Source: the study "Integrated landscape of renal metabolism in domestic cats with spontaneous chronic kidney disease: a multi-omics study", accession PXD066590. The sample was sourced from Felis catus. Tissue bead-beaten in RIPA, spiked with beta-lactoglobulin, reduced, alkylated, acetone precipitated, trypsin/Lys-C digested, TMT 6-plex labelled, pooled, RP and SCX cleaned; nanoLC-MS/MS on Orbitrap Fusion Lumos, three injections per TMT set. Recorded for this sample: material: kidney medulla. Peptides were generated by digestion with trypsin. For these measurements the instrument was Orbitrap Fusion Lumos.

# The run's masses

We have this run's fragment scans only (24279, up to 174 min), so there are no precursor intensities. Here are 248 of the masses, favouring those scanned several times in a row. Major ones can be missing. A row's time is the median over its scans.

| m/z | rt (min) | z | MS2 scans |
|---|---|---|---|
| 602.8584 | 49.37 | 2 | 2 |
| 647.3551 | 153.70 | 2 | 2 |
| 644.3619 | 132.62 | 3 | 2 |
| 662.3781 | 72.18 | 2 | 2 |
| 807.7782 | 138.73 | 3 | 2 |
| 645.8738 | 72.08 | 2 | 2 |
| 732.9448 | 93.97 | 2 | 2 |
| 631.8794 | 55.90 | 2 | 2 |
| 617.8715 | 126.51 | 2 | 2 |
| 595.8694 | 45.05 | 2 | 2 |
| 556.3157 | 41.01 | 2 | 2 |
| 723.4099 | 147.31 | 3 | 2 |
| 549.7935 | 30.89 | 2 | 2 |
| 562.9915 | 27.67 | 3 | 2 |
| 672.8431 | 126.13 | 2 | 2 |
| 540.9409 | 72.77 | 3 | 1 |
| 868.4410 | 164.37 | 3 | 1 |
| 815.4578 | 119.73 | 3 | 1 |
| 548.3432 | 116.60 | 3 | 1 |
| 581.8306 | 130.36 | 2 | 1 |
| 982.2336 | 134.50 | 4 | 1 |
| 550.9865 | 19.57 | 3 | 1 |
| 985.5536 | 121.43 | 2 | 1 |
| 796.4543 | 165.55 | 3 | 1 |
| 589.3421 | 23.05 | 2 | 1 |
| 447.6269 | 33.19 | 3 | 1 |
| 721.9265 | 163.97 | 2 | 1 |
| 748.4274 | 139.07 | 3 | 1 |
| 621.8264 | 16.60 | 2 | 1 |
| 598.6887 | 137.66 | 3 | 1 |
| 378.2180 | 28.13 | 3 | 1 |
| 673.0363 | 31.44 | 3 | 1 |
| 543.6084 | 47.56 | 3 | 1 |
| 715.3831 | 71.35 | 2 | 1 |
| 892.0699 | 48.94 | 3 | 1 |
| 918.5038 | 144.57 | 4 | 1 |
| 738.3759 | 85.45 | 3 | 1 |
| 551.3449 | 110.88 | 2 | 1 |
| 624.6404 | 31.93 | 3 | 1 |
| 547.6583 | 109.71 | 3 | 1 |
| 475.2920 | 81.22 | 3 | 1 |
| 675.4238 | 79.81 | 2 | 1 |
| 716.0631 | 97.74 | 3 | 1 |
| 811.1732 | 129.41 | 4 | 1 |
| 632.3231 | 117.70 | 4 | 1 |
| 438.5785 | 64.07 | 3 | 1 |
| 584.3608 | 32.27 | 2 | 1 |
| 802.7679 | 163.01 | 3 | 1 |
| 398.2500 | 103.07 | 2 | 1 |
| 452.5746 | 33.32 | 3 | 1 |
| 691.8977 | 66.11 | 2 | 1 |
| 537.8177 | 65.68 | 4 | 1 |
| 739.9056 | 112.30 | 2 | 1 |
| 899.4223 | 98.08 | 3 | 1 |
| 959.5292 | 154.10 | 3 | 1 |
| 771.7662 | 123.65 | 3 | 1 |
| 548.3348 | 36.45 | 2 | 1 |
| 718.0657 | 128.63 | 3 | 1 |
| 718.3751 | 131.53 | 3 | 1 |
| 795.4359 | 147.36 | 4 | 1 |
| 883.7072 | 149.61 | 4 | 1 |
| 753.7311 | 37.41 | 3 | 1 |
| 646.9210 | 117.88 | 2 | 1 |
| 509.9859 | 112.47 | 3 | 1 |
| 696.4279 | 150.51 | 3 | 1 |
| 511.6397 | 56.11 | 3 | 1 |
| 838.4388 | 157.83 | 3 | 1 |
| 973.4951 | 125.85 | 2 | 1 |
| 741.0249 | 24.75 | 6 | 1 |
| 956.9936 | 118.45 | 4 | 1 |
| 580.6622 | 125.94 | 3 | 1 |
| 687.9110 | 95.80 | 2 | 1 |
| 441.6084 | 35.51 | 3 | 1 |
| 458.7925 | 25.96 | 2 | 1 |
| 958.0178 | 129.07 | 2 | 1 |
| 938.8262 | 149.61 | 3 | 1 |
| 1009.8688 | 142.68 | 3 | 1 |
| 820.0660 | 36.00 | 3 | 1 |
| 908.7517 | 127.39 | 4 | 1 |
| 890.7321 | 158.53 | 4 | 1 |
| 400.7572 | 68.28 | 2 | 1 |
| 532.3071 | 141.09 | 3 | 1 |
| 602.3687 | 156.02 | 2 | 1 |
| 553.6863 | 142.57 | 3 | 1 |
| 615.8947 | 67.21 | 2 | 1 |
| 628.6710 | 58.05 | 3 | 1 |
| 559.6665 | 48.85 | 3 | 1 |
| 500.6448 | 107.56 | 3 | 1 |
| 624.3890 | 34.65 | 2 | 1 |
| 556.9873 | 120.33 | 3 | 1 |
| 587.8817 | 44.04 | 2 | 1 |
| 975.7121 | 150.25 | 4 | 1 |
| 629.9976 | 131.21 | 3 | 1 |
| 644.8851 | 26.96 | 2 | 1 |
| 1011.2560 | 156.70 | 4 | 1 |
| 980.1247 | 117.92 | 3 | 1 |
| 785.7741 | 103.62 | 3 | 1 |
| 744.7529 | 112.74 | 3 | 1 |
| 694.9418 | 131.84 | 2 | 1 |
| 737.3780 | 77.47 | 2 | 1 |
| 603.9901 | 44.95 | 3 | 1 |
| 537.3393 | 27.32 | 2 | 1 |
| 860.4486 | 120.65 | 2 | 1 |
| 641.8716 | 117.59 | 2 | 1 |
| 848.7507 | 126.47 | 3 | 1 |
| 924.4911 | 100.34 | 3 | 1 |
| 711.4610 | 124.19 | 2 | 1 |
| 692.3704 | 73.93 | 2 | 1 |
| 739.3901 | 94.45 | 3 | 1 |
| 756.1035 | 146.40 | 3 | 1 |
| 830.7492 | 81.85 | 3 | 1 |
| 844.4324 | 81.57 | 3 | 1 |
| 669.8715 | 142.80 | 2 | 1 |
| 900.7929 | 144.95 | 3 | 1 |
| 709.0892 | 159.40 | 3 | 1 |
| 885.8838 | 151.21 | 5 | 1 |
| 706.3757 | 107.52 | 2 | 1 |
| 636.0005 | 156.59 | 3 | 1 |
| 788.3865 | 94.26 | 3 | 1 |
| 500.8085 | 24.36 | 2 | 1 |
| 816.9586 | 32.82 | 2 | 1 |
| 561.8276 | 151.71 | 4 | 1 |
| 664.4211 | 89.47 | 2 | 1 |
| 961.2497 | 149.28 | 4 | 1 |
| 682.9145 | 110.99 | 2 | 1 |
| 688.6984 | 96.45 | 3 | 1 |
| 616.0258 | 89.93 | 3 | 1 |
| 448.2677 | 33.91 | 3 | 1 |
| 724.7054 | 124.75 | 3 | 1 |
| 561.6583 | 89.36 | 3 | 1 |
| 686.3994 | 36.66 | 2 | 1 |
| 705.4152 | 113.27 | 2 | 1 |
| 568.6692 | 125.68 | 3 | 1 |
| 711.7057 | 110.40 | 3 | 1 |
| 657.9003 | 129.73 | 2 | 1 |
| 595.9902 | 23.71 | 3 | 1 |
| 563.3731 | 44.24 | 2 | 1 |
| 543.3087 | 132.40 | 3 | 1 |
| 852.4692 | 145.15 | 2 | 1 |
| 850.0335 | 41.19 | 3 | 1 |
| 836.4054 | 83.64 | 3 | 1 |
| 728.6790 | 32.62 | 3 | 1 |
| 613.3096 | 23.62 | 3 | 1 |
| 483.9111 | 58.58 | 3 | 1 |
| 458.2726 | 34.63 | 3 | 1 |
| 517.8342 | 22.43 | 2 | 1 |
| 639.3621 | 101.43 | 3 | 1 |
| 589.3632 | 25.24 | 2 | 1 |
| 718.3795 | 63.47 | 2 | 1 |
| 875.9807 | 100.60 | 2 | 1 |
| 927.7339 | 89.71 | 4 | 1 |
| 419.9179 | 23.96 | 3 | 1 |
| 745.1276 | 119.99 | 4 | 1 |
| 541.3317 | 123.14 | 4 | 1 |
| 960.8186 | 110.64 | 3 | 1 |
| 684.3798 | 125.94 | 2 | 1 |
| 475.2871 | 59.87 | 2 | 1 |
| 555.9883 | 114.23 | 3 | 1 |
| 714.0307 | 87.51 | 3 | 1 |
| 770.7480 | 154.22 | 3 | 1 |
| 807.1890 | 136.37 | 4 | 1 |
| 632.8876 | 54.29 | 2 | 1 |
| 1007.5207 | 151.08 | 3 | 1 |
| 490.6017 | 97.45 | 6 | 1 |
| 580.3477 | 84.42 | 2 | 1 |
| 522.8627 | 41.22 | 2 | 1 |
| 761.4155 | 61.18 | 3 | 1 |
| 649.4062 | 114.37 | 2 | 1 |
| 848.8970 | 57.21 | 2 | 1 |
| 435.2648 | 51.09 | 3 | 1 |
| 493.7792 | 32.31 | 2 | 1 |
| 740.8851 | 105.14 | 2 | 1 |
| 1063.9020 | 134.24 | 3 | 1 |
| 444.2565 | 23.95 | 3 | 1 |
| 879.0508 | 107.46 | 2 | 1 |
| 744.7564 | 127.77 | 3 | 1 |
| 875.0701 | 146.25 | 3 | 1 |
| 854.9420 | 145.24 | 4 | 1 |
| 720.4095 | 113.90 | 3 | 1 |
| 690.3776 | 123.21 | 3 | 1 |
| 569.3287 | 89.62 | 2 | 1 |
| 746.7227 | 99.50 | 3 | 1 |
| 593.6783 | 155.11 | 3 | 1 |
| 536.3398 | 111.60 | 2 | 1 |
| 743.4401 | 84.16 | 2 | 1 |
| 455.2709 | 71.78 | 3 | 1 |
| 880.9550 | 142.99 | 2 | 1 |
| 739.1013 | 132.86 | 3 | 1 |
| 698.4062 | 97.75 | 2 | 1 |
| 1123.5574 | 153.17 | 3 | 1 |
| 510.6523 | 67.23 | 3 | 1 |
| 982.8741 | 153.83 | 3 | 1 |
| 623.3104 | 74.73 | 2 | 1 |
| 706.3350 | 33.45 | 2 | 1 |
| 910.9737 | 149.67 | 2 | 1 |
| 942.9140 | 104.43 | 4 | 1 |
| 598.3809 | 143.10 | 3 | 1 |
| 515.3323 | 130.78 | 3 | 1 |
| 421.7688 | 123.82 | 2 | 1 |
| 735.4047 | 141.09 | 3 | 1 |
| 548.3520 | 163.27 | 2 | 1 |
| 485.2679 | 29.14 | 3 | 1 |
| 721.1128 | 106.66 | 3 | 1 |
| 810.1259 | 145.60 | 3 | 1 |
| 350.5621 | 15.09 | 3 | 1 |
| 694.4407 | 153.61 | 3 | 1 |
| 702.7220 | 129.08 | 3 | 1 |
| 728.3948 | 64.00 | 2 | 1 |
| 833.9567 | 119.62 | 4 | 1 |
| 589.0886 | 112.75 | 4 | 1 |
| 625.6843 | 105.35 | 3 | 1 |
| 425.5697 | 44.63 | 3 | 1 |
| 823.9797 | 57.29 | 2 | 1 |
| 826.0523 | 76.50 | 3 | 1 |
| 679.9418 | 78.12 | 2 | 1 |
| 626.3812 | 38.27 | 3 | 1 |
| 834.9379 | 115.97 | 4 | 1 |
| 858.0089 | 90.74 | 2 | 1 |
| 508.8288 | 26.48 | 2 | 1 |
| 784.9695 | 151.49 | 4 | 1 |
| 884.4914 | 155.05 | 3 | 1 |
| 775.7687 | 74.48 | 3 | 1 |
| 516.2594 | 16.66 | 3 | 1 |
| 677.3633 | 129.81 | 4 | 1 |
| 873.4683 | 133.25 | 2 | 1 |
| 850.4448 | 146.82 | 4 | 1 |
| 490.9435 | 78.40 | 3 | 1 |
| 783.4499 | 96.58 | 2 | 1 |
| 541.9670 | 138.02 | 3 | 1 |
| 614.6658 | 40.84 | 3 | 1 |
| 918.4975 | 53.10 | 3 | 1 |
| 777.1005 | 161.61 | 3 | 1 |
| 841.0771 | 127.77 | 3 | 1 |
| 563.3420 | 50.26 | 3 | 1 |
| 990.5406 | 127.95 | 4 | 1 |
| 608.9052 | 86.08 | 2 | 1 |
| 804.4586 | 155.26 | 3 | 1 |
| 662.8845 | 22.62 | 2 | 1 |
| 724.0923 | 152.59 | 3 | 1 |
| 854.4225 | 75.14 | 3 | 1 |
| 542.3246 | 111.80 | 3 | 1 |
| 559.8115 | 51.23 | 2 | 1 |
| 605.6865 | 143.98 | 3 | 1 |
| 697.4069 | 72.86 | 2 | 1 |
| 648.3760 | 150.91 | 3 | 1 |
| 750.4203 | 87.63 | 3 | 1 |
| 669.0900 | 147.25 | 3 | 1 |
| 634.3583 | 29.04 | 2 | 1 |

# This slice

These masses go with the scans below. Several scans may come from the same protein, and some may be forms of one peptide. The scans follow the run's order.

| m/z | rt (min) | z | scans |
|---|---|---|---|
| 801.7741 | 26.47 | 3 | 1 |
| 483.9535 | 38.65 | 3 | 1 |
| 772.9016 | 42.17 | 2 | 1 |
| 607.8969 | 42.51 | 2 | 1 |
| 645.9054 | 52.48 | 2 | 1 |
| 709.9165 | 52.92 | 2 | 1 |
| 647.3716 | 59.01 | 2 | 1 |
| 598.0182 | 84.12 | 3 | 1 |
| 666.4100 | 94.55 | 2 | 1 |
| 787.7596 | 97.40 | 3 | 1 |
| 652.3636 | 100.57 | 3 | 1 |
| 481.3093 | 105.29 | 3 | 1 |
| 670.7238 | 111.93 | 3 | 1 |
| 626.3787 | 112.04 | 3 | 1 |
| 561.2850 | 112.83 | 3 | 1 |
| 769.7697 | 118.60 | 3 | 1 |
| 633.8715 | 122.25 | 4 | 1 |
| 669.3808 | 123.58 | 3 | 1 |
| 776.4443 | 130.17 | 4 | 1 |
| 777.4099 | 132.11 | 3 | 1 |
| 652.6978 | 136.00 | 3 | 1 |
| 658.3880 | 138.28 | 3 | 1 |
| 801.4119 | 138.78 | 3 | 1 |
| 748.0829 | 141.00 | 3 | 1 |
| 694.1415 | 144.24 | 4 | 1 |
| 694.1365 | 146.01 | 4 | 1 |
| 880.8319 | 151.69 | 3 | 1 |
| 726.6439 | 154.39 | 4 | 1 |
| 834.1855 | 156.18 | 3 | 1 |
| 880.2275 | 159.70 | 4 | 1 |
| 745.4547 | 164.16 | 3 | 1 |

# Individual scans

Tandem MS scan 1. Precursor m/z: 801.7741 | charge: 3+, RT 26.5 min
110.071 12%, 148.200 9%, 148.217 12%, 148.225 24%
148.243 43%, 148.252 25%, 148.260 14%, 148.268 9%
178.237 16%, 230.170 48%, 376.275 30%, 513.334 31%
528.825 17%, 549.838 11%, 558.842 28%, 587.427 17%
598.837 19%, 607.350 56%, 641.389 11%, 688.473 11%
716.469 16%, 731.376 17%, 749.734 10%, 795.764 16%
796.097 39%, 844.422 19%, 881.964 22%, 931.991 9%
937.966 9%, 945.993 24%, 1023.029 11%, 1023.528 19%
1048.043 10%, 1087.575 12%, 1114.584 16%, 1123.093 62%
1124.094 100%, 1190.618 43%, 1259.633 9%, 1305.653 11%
Peak assignments: none
Call: unidentified

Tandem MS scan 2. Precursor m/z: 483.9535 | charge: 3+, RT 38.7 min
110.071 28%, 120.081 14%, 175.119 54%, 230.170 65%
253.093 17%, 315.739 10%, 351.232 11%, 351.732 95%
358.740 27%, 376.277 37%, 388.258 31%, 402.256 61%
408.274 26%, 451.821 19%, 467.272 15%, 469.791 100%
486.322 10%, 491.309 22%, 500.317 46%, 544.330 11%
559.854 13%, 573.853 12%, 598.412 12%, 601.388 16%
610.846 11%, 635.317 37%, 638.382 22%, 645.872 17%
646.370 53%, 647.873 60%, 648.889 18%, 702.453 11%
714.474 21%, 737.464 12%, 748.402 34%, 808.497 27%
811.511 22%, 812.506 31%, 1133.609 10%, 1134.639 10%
Peak assignments:
175.119 y1
635.317 y5
748.402 y6
702.453 b2
351.732 b2++
408.274 b3++
500.317 b5++
573.853 b6++
491.309 b5-H2O++
120.081 imm. F
230.170 cleaved tag
Call: (+229.16)-K(+229.16)DIPSFER, 99%
From: 26S proteasome non-ATPase regulatory subunit 8 (PSMD8, A0ABI8AHL7)

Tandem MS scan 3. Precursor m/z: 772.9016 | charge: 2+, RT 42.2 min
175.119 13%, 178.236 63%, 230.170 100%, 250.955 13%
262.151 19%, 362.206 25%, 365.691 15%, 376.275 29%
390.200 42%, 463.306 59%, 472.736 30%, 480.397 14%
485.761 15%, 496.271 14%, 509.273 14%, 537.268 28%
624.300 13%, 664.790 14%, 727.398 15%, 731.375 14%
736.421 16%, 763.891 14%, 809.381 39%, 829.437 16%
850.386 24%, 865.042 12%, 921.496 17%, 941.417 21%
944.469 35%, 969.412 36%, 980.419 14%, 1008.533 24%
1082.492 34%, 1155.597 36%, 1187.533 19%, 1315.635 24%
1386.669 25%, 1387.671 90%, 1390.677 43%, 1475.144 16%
Peak assignments:
376.275 y1
463.306 y2
736.421 y4
921.496 y6
1008.533 y7
1155.597 y8
390.200 b1
537.268 b2
624.300 b3
809.381 b5
969.412 b6
1082.492 b7
362.206 a1
509.273 a2
941.417 a6
763.891 prec-H2O++
230.170 cleaved tag
Call: (+229.16)-C(+57.02)FSGQC(+57.02)ISK(+229.16), 99%
From: Complement component C7 (C7, A0ABI7YWA4)

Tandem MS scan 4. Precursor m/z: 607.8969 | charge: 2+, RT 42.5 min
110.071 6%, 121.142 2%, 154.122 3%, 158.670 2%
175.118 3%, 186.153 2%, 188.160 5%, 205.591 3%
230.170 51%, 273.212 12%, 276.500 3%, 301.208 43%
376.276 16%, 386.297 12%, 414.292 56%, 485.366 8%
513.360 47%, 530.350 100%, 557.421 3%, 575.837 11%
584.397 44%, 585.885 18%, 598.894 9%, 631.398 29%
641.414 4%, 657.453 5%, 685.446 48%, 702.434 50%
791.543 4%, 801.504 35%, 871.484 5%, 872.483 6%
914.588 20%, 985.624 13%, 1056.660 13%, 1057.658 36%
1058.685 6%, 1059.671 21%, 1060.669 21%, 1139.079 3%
Peak assignments:
376.276 y1
530.350 y3
631.398 y4
702.434 y5
801.504 y6
914.588 y7
301.208 b1
414.292 b2
513.360 b3
584.397 b4
685.446 b5
273.212 a1
386.297 a2
485.366 a3
657.453 a5
598.894 prec-H2O++
230.170 cleaved tag
Call: (+229.16)-ALVATPGK(+229.16), 99%
From: Nucleolin (NCL, A0ABI7ZIZ4)

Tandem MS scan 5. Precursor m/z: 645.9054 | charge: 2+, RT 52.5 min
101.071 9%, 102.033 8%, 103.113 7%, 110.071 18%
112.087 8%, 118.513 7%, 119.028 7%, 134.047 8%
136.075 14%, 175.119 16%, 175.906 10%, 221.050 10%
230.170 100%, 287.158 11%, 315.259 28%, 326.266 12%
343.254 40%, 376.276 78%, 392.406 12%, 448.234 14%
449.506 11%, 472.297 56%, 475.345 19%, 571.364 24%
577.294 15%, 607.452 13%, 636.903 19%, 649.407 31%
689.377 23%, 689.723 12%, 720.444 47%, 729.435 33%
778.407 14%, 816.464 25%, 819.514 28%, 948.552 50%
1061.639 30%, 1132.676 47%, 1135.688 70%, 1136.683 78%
Peak assignments:
376.276 y1
475.345 y2
649.407 y4
720.444 y5
819.514 y6
948.552 y7
343.254 b1
472.297 b2
571.364 b3
729.435 b5
816.464 b6
315.259 a1
636.903 prec-H2O++
230.170 cleaved tag
Call: (+229.16)-IEVASSVK(+229.16), 99%
From: Sarcoplasmic/endoplasmic reticulum calcium ATPase 2 (ATP2A2, Q00779)

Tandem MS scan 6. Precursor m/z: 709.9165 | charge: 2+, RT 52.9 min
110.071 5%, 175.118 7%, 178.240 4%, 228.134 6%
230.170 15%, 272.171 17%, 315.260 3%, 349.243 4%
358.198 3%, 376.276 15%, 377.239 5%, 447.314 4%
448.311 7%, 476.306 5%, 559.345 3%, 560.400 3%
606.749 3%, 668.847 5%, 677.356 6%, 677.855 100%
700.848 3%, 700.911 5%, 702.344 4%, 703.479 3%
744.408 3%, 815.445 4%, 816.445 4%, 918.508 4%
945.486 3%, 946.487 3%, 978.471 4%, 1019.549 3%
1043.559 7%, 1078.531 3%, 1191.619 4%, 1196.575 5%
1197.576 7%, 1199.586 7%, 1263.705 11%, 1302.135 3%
Peak assignments:
376.276 y1
918.508 y6
1019.549 y7
744.408 b5
815.445 b6
1043.559 b8
700.911 prec-H2O++
230.170 cleaved tag
816.445 b6 13C
Call: (+229.16)-GITENALDK(+229.16), 90%
From: N-acetyltaurine hydrolase (PTER, A0ABI7YS32)

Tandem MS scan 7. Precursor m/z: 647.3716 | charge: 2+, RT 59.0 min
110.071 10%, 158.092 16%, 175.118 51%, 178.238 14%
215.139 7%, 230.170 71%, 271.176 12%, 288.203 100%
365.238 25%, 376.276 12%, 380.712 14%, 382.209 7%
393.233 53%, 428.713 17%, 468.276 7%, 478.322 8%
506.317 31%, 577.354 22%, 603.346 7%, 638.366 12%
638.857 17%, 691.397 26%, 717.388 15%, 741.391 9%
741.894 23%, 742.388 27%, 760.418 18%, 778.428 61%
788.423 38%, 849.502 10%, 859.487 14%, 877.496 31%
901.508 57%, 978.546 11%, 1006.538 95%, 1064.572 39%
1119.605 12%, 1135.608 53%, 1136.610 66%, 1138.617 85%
Peak assignments:
175.118 y1
288.203 y2
603.346 y5
717.388 y6
788.423 y7
901.508 y8
393.233 b1
506.317 b2
577.354 b3
691.397 b4
778.428 b5
877.496 b6
1006.538 b7
158.092 y1-NH3
271.176 y2-NH3
760.418 b5-H2O
859.487 b6-H2O
365.238 a1
478.322 a2
849.502 a6
978.546 a7
638.366 prec-H2O++
638.857 prec-NH3++
230.170 cleaved tag
Call: (+229.16)-YIANSVELR, 99%
From: Dolichyl-diphosphooligosaccharide--protein glycosyltransferase subunit 2 (RPN2, A0ABI8AH34)

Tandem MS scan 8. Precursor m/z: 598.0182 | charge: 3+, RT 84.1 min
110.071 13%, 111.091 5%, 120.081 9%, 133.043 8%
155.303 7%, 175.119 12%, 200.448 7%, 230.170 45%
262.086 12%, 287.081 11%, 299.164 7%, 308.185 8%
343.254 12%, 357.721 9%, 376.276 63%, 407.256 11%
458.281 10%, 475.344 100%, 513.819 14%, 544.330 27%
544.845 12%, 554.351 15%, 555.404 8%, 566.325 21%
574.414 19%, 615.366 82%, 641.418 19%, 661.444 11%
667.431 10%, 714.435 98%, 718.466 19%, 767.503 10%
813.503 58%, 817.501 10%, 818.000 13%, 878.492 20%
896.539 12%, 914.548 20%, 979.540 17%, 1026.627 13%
Peak assignments:
376.276 y1
475.344 y2
574.414 y3
661.444 y4
718.466 y5
878.492 y6
979.540 y7
544.330 b3
615.366 b4
714.435 b5
813.503 b6
914.548 b7
896.539 b7-H2O
262.086 internal-TC(+57.02)
133.043 imm. C(cam)
230.170 cleaved tag
Call: (+229.16)-SNLAVVTC(+57.02)GSVVK(+229.16), 99%
From: MIR domain-containing protein (SDF2, A0ABI7ZB73)

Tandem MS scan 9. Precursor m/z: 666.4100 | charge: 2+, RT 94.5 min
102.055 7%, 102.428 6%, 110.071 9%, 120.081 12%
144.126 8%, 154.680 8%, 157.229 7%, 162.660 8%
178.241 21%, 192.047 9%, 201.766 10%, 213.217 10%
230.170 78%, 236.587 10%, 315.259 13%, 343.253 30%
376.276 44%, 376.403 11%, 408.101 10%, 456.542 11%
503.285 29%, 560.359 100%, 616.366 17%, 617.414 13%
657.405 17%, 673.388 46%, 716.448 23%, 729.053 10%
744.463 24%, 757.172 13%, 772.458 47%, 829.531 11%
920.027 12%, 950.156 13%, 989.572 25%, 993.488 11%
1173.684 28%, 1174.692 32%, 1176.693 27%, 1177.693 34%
Peak assignments:
376.276 y1
560.359 y3
716.448 y5
829.531 y6
989.572 y7
343.253 b1
503.285 b2
616.366 b3
673.388 b4
772.458 b5
315.259 a1
744.463 a5
657.405 prec-H2O++
230.170 cleaved tag
Call: (+229.16)-LC(+57.02)LGVPSK(+229.16), 99%
From: Mannose receptor C-type 1 (MRC1, A0ABI7XE34)

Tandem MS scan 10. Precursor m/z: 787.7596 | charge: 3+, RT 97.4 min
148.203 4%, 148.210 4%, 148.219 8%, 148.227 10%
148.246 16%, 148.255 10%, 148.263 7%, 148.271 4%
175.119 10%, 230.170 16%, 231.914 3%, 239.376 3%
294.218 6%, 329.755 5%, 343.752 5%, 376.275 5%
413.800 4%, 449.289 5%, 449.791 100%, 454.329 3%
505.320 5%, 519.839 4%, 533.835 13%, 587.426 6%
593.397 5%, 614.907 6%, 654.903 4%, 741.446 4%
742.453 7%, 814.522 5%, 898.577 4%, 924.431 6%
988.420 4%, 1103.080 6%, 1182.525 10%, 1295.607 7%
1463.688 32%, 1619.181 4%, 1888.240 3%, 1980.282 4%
Peak assignments:
175.119 y1
924.431 y7
1182.525 y9
1295.607 y10
1463.688 y12
587.426 b1
294.218 b1++
343.752 b2++
898.577 b4
449.791 b4++
533.835 b6++
654.903 b8++
230.170 cleaved tag
Call: (+229.16)-K(+229.16)VPDPALEESFQQMQR, 99%
From: Periplakin (PPL, A0ABI7WGU8)

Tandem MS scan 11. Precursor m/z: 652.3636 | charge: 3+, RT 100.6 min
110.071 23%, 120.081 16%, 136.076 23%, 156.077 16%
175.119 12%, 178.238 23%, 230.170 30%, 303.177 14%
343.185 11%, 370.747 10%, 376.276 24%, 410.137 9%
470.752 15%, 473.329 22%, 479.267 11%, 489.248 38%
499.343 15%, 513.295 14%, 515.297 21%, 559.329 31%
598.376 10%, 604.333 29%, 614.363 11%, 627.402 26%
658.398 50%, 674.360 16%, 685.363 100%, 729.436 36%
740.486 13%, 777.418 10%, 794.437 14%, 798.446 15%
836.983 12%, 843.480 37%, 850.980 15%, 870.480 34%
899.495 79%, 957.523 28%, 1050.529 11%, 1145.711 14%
Peak assignments:
175.119 y1
303.177 y2
685.363 y6
343.185 y6++
798.446 y7
899.495 y8
559.329 b3
658.398 b4
729.436 b5
843.480 b6
957.523 b7
230.170 cleaved tag
Call: (+229.16)-SELVANNVTLPVGEQR, 99%
From: Thymopoietin (TMPO, A0ABI7Z763)

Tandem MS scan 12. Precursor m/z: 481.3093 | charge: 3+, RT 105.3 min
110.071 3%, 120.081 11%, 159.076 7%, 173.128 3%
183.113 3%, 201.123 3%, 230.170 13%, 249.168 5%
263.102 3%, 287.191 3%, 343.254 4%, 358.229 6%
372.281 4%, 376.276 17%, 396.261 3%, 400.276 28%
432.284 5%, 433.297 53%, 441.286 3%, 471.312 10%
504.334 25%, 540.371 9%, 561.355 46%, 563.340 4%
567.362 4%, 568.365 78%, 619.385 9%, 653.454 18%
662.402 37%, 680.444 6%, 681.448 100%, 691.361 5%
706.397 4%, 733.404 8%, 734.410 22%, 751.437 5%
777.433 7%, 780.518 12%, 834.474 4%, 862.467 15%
Peak assignments:
376.276 y1
433.297 y2
504.334 y3
561.355 y4
662.402 y5
287.191 b1
400.276 b2
568.365 b4
681.448 b5
780.518 b6
372.281 a2
540.371 a4
653.454 a5
159.076 internal-TG
173.128 internal-VT-CO
183.113 internal-VT-H2O
201.123 internal-VT
230.170 cleaved tag
Call: (+229.16)-GLPALVTGAGK(+229.16), 99%
From: Carbonyl reductase [NADPH] 2-like (A0ABI7Y459)

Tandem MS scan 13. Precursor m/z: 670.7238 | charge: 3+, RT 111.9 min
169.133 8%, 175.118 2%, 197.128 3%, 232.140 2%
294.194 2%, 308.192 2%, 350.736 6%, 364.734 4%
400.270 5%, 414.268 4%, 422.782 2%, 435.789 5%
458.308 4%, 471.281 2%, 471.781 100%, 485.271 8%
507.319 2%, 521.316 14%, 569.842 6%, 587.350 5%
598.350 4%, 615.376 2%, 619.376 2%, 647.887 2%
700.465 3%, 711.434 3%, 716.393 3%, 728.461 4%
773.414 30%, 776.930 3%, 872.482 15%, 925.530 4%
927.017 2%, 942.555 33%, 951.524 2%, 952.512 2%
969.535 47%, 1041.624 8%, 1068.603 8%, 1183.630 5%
Peak assignments:
175.118 y1
232.140 y2
458.308 y4
587.350 y5
716.393 y6
773.414 y7
872.482 y8
969.535 y9
485.271 y9++
1068.603 y10
1183.630 y11
615.376 b4
308.192 b4++
728.461 b5
364.734 b5++
414.268 b6++
942.555 b7
471.781 b7++
1041.624 b8
521.316 b8++
569.842 b9++
619.376 b10++
647.887 b11++
776.930 b13++
951.524 y9-H2O
952.512 y9-NH3
598.350 b4-NH3
711.434 b5-NH3
925.530 b7-NH3
700.465 a5
169.133 internal-VP-CO
197.128 internal-VP
Call: (+229.16)-RTGAIVDVPVGEELLGR, 99%
From: ATP synthase subunit alpha (ATP5F1A, A0ABI7YD11)

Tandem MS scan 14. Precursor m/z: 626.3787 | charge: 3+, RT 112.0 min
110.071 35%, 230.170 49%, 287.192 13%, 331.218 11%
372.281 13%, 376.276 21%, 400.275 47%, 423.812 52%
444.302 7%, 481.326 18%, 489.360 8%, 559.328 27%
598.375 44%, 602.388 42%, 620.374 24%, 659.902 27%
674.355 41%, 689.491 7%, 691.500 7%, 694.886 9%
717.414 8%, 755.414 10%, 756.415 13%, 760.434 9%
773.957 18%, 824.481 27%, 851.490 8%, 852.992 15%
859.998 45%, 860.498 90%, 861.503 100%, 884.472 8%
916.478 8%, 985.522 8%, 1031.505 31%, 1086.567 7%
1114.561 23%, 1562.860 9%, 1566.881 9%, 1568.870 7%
Peak assignments:
376.276 y1
489.360 y2
423.812 y3++
481.326 y4++
602.388 y6++
659.902 y7++
717.414 y8++
773.957 y9++
331.218 b1
444.302 b2
559.328 b3
674.355 b4
916.478 b6
1031.505 b7
694.886 b8++
620.374 prec-H2O+++
230.170 cleaved tag
Call: (+229.16)-TIDDLEDK(+229.16)LK(+229.16), 99%
From: Tropomyosin 3 (TPM3, A0ABI7ZJ59)

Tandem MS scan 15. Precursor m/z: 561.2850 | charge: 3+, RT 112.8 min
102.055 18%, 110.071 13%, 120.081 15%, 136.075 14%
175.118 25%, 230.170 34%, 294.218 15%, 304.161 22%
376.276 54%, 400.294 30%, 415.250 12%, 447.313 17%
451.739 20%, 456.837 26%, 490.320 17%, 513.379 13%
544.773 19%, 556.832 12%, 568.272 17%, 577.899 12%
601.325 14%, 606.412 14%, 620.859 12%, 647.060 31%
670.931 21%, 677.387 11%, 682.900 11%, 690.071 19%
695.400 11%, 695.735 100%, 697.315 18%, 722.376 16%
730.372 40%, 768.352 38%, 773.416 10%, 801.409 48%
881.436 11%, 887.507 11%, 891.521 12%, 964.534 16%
Peak assignments:
175.118 y1
568.272 y4
697.315 y5
768.352 y6
881.436 y7
415.250 b2
601.325 b3
730.372 b4
801.409 b5
773.416 a5
102.055 imm. E
136.075 imm. Y
230.170 cleaved tag
Call: (+229.16)-QGWEALAEYETR, 99%
From: Periplakin (PPL, A0ABI7WGU8)

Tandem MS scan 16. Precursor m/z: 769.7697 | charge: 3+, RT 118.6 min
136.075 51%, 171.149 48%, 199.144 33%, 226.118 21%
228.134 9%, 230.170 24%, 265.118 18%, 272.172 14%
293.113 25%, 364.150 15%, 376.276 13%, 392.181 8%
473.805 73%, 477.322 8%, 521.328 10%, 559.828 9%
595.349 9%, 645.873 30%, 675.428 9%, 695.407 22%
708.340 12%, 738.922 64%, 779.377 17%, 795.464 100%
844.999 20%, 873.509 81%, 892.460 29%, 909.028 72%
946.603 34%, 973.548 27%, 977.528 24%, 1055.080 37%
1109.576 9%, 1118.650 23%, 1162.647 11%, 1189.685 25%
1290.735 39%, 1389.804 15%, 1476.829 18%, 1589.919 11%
Peak assignments:
272.172 y2
946.603 y6
473.805 y6++
1118.650 y8
559.828 y8++
1189.685 y9
595.349 y9++
1290.735 y10
645.873 y10++
1389.804 y11
695.407 y11++
1476.829 y12
738.922 y12++
1589.919 y13
795.464 y13++
844.999 y14++
873.509 y15++
909.028 y16++
973.548 y17++
1055.080 y18++
199.144 b2
171.149 a2
228.134 internal-AGV
265.118 internal-YE-CO
293.113 internal-YE
364.150 internal-YEA
392.181 internal-VYE
136.075 imm. Y
230.170 cleaved tag
Call: VVYEAGVLSVTAGDGK(+229.16)FIPR, 99%
From: Dihydropyrimidinase (DPYS, I4DDA6)

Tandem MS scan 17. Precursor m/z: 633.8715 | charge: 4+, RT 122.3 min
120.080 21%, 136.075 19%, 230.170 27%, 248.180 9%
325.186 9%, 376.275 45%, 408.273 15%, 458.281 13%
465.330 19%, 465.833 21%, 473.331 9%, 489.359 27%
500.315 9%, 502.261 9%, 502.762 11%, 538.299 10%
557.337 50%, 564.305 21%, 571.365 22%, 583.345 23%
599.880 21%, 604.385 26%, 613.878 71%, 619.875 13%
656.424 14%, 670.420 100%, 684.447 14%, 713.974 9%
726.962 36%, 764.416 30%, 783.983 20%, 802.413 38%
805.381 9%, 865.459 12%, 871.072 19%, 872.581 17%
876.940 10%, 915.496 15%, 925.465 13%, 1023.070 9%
Peak assignments:
376.275 y1
489.359 y2
604.385 y3
764.416 y4
865.459 y5
458.281 b2
408.273 b3++
500.315 b5++
557.337 b6++
613.878 b7++
670.420 b8++
726.962 b9++
783.983 b10++
230.170 cleaved tag
Call: (+229.16)-DLK(+229.16)PSNLLINTTC(+57.02)DLK(+229.16), 99%
From: Mitogen-activated protein kinase (MAPK3, A0ABI7ZVT5)

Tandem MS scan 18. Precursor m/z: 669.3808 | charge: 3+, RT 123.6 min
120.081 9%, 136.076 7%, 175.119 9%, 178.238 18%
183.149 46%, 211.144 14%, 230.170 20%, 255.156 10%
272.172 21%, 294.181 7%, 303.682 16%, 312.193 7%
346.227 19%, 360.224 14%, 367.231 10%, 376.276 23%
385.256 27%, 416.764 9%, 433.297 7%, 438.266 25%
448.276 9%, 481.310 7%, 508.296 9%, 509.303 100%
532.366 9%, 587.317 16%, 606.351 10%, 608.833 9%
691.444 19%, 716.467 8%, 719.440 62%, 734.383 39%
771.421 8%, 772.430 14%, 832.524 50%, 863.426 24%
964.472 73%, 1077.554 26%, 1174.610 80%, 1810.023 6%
Peak assignments:
175.119 y1
272.172 y2
385.256 y3
587.317 y5
734.383 y6
863.426 y7
964.472 y8
1077.554 y9
1174.610 y10
367.231 b1
438.266 b2
509.303 b3
255.156 b3++
606.351 b4
303.682 b4++
719.440 b5
360.224 b5++
832.524 b6
416.764 b6++
481.310 a3
691.444 a5
183.149 internal-PI-CO
211.144 internal-PI
294.181 internal-PIT-H2O
312.193 internal-PIT
120.081 imm. F
230.170 cleaved tag
Call: (+229.16)-HAAPILPITEFSDIPR, 99%
From: Thymopoietin (TMPO, A0ABI7Z763)

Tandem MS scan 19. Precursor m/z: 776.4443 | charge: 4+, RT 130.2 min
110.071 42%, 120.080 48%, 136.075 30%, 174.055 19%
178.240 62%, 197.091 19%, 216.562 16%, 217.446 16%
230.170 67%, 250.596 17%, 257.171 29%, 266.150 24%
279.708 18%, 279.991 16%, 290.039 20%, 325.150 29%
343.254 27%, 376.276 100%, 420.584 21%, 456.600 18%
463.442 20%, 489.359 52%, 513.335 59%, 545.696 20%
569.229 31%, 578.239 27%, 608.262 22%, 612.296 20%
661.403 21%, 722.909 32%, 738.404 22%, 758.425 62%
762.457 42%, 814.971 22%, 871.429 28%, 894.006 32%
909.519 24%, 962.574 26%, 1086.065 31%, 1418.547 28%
Peak assignments:
376.276 y1
489.359 y2
962.574 y7
722.909 b12++
758.425 b13++
814.971 b14++
894.006 b16++
110.071 imm. H
230.170 cleaved tag
Call: (+229.16)-EVANAVVHPLGQALGTPSVAGSESLLK(+229.16), 90%
From: Rap-GAP domain-containing protein (RALGAPB, A0ABI7YIC5)

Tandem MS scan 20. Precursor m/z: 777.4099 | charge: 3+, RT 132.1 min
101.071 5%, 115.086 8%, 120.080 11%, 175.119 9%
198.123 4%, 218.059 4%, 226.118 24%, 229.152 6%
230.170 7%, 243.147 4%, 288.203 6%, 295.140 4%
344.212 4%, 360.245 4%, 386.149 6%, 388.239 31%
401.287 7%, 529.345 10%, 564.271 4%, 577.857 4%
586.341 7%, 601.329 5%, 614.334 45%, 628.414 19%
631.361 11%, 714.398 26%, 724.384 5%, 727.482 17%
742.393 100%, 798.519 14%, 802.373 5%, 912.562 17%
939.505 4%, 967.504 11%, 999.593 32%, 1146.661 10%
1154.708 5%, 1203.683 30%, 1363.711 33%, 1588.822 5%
Peak assignments:
175.119 y1
288.203 y2
401.287 y3
529.345 y4
628.414 y5
727.482 y6
798.519 y7
912.562 y8
999.593 y9
1146.661 y10
1203.683 y11
1363.711 y12
1588.822 y14
388.239 b2
614.334 b4
742.393 b5
967.504 b7
724.384 b5-H2O
360.245 a2
586.341 a4
714.398 a5
939.505 a7
198.123 internal-QP-CO
218.059 internal-C(+57.02)G
226.118 internal-QP
386.149 internal-PQC(+57.02)
101.071 imm. Q
120.080 imm. F
230.170 cleaved tag
Call: (+229.16)-GTPEQPQC(+57.02)GFSNAVVQILR, 99%
From: Glutaredoxin 5 (GLRX5, A0ABI7XGU3)

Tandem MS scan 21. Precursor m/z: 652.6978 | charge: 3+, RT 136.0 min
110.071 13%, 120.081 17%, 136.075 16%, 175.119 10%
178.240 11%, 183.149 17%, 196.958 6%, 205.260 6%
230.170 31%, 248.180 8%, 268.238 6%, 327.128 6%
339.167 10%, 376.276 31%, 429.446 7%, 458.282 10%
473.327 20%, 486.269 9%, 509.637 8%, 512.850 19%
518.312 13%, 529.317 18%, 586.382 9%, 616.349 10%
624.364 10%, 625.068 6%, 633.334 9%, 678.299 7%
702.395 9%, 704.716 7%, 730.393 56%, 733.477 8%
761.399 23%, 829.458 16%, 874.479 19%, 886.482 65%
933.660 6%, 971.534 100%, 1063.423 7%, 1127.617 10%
Peak assignments:
175.119 y1
518.312 y4
633.334 y5
761.399 y6
874.479 y7
971.534 y8
486.269 y8++
1127.617 y10
458.282 b2
529.317 b3
616.349 b4
730.393 b5
829.458 b6
886.482 b7
702.395 a5
230.170 cleaved tag
Call: (+229.16)-EVASNVGVPLQDLMVR, 99%
From: Aspartyl aminopeptidase (DNPEP, A0ABI7XXC0)

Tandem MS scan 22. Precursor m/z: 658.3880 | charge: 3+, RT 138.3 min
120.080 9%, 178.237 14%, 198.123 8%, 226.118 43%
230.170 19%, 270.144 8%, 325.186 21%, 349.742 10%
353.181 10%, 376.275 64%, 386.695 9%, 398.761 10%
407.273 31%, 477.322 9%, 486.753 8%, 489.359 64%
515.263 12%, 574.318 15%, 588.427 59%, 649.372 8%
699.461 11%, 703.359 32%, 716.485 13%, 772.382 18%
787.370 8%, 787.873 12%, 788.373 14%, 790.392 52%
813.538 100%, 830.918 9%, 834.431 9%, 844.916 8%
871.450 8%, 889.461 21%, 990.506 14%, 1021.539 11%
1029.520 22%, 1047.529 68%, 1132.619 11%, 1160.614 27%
Peak assignments:
376.275 y1
489.359 y2
588.427 y3
716.485 y4
813.538 y5
407.273 y5++
574.318 b3
703.359 b4
790.392 b5
889.461 b6
990.506 b7
1047.529 b8
1160.614 b9
699.461 y4-NH3
398.761 y5-NH3++
772.382 b5-H2O
871.450 b6-H2O
1029.520 b8-H2O
1132.619 a9
198.123 internal-PQ-CO
226.118 internal-PQ
325.186 internal-PQV
230.170 cleaved tag
Call: (+229.16)-SWAESVTGLPQVIK(+229.16), 99%
From: Complement component C7 (C7, A0ABI7YWA4)

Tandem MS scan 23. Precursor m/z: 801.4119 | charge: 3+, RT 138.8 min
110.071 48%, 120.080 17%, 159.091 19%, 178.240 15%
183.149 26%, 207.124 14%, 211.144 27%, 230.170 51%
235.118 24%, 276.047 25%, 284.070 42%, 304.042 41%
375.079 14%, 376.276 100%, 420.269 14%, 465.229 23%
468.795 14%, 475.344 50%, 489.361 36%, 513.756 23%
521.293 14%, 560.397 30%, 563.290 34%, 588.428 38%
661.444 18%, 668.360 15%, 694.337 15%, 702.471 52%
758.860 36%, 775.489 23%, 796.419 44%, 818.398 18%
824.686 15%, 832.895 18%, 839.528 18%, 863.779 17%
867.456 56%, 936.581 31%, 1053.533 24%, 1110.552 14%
Peak assignments:
376.276 y1
489.361 y2
560.397 y3
661.444 y4
775.489 y5
521.293 b2
668.360 b3
796.419 b4
867.456 b5
1053.533 b6
1110.552 b7
120.080 imm. F
159.091 imm. W
230.170 cleaved tag
Call: (+229.16)-YQFQAWGEC(+57.02)DLNTALK(+229.16), 99%
From: Pleiotrophin (PTN, A0ABI7WYK5)

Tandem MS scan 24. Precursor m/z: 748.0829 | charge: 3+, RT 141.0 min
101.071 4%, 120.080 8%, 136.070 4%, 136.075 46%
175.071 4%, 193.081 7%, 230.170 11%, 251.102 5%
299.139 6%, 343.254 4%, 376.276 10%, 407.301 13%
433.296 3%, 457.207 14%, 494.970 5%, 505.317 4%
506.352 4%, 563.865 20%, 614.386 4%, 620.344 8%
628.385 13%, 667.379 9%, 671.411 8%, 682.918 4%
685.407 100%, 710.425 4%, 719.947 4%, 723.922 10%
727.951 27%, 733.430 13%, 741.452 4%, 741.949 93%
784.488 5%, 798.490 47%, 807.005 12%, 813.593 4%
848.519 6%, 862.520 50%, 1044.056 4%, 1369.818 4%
Peak assignments:
193.081 y2
343.254 b1
813.593 b3
407.301 b3++
506.352 b5++
563.865 b6++
628.385 b7++
1369.818 b8
685.407 b8++
741.949 b9++
798.490 b10++
862.520 b11++
175.071 y2-H2O
733.430 b9-NH3++
251.102 internal-YS
101.071 imm. Q
136.075 imm. Y
230.170 cleaved tag
Call: (+229.16)-ILK(+229.16)PTDENLLQYYSS, 99%
From: Large ribosomal subunit protein uL15m (MRPL15, A0ABI7Y5R3)

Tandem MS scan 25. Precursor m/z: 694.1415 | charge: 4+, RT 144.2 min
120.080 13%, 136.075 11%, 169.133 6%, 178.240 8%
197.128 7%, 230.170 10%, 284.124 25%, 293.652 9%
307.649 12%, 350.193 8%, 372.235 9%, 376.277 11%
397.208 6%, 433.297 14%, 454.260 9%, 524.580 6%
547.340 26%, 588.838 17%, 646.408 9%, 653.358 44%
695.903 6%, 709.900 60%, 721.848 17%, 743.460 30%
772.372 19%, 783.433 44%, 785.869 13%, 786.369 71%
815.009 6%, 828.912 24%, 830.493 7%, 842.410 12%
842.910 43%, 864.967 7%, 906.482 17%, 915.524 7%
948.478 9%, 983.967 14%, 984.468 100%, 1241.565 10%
Peak assignments:
376.277 y1
433.297 y2
547.340 y3
646.408 y4
743.460 y5
372.235 y5++
830.493 y6
588.838 b6++
653.358 b7++
709.900 b8++
783.433 b9++
864.967 b10++
906.482 b11-H2O++
169.133 internal-PV-CO
197.128 internal-PV
120.080 imm. F
136.075 imm. Y
230.170 cleaved tag
Call: (+229.16)-DK(+229.16)PVYDELFYTLSPVNGK(+229.16) via the M+1 peak, 99%
From: EH domain containing 4 (EHD4, A0ABI7XMM9)

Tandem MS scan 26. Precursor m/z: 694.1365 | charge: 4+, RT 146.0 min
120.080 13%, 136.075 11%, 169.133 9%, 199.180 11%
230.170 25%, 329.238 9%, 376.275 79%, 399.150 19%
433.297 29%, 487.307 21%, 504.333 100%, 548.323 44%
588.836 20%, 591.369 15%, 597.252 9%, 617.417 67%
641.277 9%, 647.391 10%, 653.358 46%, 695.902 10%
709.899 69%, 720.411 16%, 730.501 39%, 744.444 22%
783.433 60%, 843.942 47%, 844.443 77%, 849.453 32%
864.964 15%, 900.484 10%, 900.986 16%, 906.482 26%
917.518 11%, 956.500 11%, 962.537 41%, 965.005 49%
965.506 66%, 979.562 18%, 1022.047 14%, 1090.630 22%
Peak assignments:
376.275 y1
433.297 y2
548.323 y3
647.391 y4
744.444 y5
588.836 b6++
653.358 b7++
709.899 b8++
783.433 b9++
864.964 b10++
906.482 b11-H2O++
120.080 imm. F
136.075 imm. Y
230.170 cleaved tag
Call: (+229.16)-DK(+229.16)PVYDELFYTLSPVN(+0.98)GK(+229.16), 99%
From: EH domain containing 4 (EHD4, A0ABI7XMM9)

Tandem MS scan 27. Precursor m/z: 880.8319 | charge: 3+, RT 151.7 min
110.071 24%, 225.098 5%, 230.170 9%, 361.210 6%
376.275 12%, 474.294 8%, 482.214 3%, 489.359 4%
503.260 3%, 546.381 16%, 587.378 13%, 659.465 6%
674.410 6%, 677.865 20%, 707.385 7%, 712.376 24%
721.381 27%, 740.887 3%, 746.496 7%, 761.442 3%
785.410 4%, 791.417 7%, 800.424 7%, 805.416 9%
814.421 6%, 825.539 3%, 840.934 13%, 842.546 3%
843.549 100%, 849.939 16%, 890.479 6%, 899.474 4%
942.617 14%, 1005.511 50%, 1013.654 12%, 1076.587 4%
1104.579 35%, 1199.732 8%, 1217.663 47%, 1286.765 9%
Peak assignments:
376.275 y1
489.359 y2
546.381 y3
659.465 y4
746.496 y5
843.549 y6
942.617 y7
1013.654 y8
1199.732 y9
1286.765 y10
361.210 b1
474.294 b2
587.378 b3
674.410 b4
761.442 b5
890.479 b6
1005.511 b7
1104.579 b8
1217.663 b9
677.865 b10++
721.381 b11++
814.421 b12++
849.939 b13++
899.474 b14++
825.539 y6-H2O
712.376 b11-H2O++
805.416 b12-H2O++
840.934 b13-H2O++
1076.587 a8
225.098 internal-HS
482.214 internal-HSWA
110.071 imm. H
230.170 cleaved tag
Call: (+229.16)-MLISSEDVLHSWAVPSLGLK(+229.16), 99%
From: Cytochrome c oxidase subunit 2 (MT-CO2, P48890)

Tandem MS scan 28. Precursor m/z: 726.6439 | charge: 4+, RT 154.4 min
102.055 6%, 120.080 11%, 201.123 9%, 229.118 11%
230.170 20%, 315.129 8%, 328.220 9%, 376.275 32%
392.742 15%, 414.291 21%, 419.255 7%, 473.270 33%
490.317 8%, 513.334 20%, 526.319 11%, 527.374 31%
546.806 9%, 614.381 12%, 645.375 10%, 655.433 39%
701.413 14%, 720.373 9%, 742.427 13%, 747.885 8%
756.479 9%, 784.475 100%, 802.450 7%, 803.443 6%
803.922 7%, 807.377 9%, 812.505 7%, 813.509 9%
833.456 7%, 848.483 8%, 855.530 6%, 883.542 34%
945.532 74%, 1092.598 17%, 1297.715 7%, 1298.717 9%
Peak assignments:
376.275 y1
513.334 y2
614.381 y3
701.413 y4
848.483 y5
945.532 y6
473.270 y6++
1092.598 y7
546.806 y7++
803.922 y12++
414.291 b2
527.374 b3
655.433 b4
784.475 b5
883.542 b6
1297.715 b10
756.479 a5
201.123 internal-LS
229.118 internal-EV
315.129 internal-NEA
102.055 imm. E
120.080 imm. F
230.170 cleaved tag
1298.717 b10 13C
Call: (+229.16)-AILQEVLDADLSNEAFPFSTHK(+229.16), 99%
From: Sarcosine dehydrogenase (SARDH, A0ABI7VTS0)

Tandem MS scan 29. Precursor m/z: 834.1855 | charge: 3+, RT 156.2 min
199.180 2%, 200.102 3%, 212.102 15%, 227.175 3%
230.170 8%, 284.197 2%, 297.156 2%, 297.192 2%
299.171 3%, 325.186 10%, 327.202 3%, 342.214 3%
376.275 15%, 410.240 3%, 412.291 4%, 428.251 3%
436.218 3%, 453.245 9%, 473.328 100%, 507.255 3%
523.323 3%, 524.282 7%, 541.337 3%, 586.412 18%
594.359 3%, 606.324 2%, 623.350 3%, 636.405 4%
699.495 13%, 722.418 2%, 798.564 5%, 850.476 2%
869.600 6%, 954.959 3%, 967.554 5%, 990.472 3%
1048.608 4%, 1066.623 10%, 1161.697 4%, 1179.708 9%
Peak assignments:
376.275 y1
473.328 y2
586.412 y3
699.495 y4
798.564 y5
869.600 y6
227.175 b2
284.197 b3
541.337 b6
967.554 b11
1066.623 b12
1179.708 b13
523.323 b6-H2O
636.405 b7-H2O
1048.608 b12-H2O
1161.697 b13-H2O
199.180 a2
200.102 internal-AQ
212.102 internal-PN
299.171 internal-QAV
325.186 internal-LPN
327.202 internal-LGGV
453.245 internal-PNIQ
524.282 internal-PNIQA
623.350 internal-PNIQAV
230.170 cleaved tag
Call: LLGGVTIAQGGVLPNIQAVLLPK(+229.16), 99%
From: Histone H2A (H2AX, A0ABI8AED9)

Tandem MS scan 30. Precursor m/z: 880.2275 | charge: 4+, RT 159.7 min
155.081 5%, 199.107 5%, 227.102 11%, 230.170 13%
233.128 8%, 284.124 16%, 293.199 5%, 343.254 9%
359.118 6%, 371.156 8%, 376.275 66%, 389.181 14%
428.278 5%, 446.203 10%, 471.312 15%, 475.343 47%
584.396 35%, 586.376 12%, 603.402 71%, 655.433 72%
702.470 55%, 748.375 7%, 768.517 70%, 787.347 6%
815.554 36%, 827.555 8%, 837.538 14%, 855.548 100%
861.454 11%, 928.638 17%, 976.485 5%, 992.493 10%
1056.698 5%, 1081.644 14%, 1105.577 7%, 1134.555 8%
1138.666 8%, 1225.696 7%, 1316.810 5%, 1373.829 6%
Peak assignments:
376.275 y1
475.343 y2
603.402 y3
702.470 y4
815.554 y5
928.638 y6
1056.698 y7
1316.810 y9
1373.829 y10
343.254 b1
471.312 b3
584.396 b4
655.433 b5
768.517 b6
855.548 b7
1081.644 b9
1138.666 b10
1225.696 b11
586.376 y3-NH3
837.538 b7-H2O
827.555 a7
155.081 internal-GP
199.107 internal-PE-CO
227.102 internal-PE
284.124 internal-PEG
359.118 internal-DQD
371.156 internal-SPEG
389.181 internal-PYQ
446.203 internal-GPYQ
230.170 cleaved tag
Call: (+229.16)-LGALALSPEGSTSLDQDMEGPYQLLVQVK(+229.16), 99%
From: Cadherin domain-containing protein (CDH16, A0ABI7W4K3)
Further peaks fit a co-eluting peptide: (+229.16)-IYPEEMIQTGISAIDGMNSIAR [z=3] - y7 748.375, b5 861.454, y9 976.485, b6 992.493, b7 1105.577, y11 1134.555

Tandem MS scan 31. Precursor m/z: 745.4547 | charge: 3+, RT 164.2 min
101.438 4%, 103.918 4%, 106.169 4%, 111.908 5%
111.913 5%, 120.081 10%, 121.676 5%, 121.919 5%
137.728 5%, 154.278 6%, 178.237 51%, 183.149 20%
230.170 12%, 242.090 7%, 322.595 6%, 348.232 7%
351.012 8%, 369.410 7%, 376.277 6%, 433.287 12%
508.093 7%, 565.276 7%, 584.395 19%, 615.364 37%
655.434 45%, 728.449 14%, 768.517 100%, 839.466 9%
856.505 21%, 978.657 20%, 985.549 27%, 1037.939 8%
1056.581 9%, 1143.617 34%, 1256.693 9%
Peak assignments:
615.364 y5
728.449 y6
856.505 y7
985.549 y8
1056.581 y9
1143.617 y10
1256.693 y11
584.395 b4
655.434 b5
768.517 b6
978.657 b8
230.170 cleaved tag
Call: (+229.16)-LLGAALPLLSAEQLPLVMR, 99%
From: MYB binding protein 1a (MYBBP1A, A0ABI8AC58)

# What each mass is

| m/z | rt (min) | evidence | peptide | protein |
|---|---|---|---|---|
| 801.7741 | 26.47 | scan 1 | unlabelled | - |
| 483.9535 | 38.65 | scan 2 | (+229.16)-K(+229.16)DIPSFER | PSMD8 |
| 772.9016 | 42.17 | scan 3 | (+229.16)-C(+57.02)FSGQC(+57.02)ISK(+229.16) | Complement component C7 (A0ABI7YWA4) |
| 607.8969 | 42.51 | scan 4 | (+229.16)-ALVATPGK(+229.16) | NCL |
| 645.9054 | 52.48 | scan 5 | (+229.16)-IEVASSVK(+229.16) | ATP2A2 |
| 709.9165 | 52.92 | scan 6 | (+229.16)-GITENALDK(+229.16) | PTER |
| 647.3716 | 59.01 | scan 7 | (+229.16)-YIANSVELR | RPN2 |
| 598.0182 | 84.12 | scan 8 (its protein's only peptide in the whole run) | (+229.16)-SNLAVVTC(+57.02)GSVVK(+229.16) | SDF2 (rests on one peptide) |
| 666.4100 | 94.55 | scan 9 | (+229.16)-LC(+57.02)LGVPSK(+229.16) | MRC1 |
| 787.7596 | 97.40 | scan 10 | (+229.16)-K(+229.16)VPDPALEESFQQMQR | PPL |
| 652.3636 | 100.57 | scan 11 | (+229.16)-SELVANNVTLPVGEQR | TMPO |
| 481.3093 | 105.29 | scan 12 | (+229.16)-GLPALVTGAGK(+229.16) | Carbonyl reductase [NADPH] 2-like (A0ABI7Y459) |
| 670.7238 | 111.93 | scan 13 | (+229.16)-RTGAIVDVPVGEELLGR | ATP5F1A |
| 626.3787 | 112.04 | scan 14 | (+229.16)-TIDDLEDK(+229.16)LK(+229.16) | TPM3 |
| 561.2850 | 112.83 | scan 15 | (+229.16)-QGWEALAEYETR | PPL |
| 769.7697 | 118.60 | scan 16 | VVYEAGVLSVTAGDGK(+229.16)FIPR | DPYS |
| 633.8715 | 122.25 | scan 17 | (+229.16)-DLK(+229.16)PSNLLINTTC(+57.02)DLK(+229.16) | MAPK3 |
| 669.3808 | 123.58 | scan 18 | (+229.16)-HAAPILPITEFSDIPR | TMPO |
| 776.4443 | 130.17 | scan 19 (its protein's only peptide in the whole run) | (+229.16)-EVANAVVHPLGQALGTPSVAGSESLLK(+229.16) | RALGAPB (rests on one peptide) |
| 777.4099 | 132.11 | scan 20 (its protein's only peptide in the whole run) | (+229.16)-GTPEQPQC(+57.02)GFSNAVVQILR | GLRX5 (rests on one peptide) |
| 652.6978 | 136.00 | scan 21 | (+229.16)-EVASNVGVPLQDLMVR | DNPEP |
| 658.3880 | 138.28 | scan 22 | (+229.16)-SWAESVTGLPQVIK(+229.16) | Complement component C7 (A0ABI7YWA4) |
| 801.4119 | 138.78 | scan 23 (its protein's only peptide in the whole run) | (+229.16)-YQFQAWGEC(+57.02)DLNTALK(+229.16) | PTN (rests on one peptide) |
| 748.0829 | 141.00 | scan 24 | (+229.16)-ILK(+229.16)PTDENLLQYYSS | MRPL15 |
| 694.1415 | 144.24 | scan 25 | (+229.16)-DK(+229.16)PVYDELFYTLSPVNGK(+229.16) via the M+1 peak | EHD4 |
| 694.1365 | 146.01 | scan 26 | (+229.16)-DK(+229.16)PVYDELFYTLSPVN(+0.98)GK(+229.16) | EHD4 |
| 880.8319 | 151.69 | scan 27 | (+229.16)-MLISSEDVLHSWAVPSLGLK(+229.16) | MT-CO2 |
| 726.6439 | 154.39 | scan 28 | (+229.16)-AILQEVLDADLSNEAFPFSTHK(+229.16) | SARDH |
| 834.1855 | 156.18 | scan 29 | LLGGVTIAQGGVLPNIQAVLLPK(+229.16) | H2AX |
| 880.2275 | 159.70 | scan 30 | (+229.16)-LGALALSPEGSTSLDQDMEGPYQLLVQVK(+229.16) | CDH16 |
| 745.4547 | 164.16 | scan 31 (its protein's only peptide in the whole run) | (+229.16)-LLGAALPLLSAEQLPLVMR | MYBBP1A (rests on one peptide) |

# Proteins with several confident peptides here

- Scans 3 and 22: 2 peptides of Complement component C7 (C7, A0ABI7YWA4). These scans cover residues 112-120 and 426-439 of its 893 residues.
- Scans 10 and 15: 2 peptides of Periplakin (PPL, A0ABI7WGU8). These scans cover residues 622-633 and 937-952 of its 1753 residues.
- Scans 11 and 18: 2 peptides of Thymopoietin (TMPO, A0ABI7Z763). These scans cover residues 18-33 and 272-287 of its 422 residues.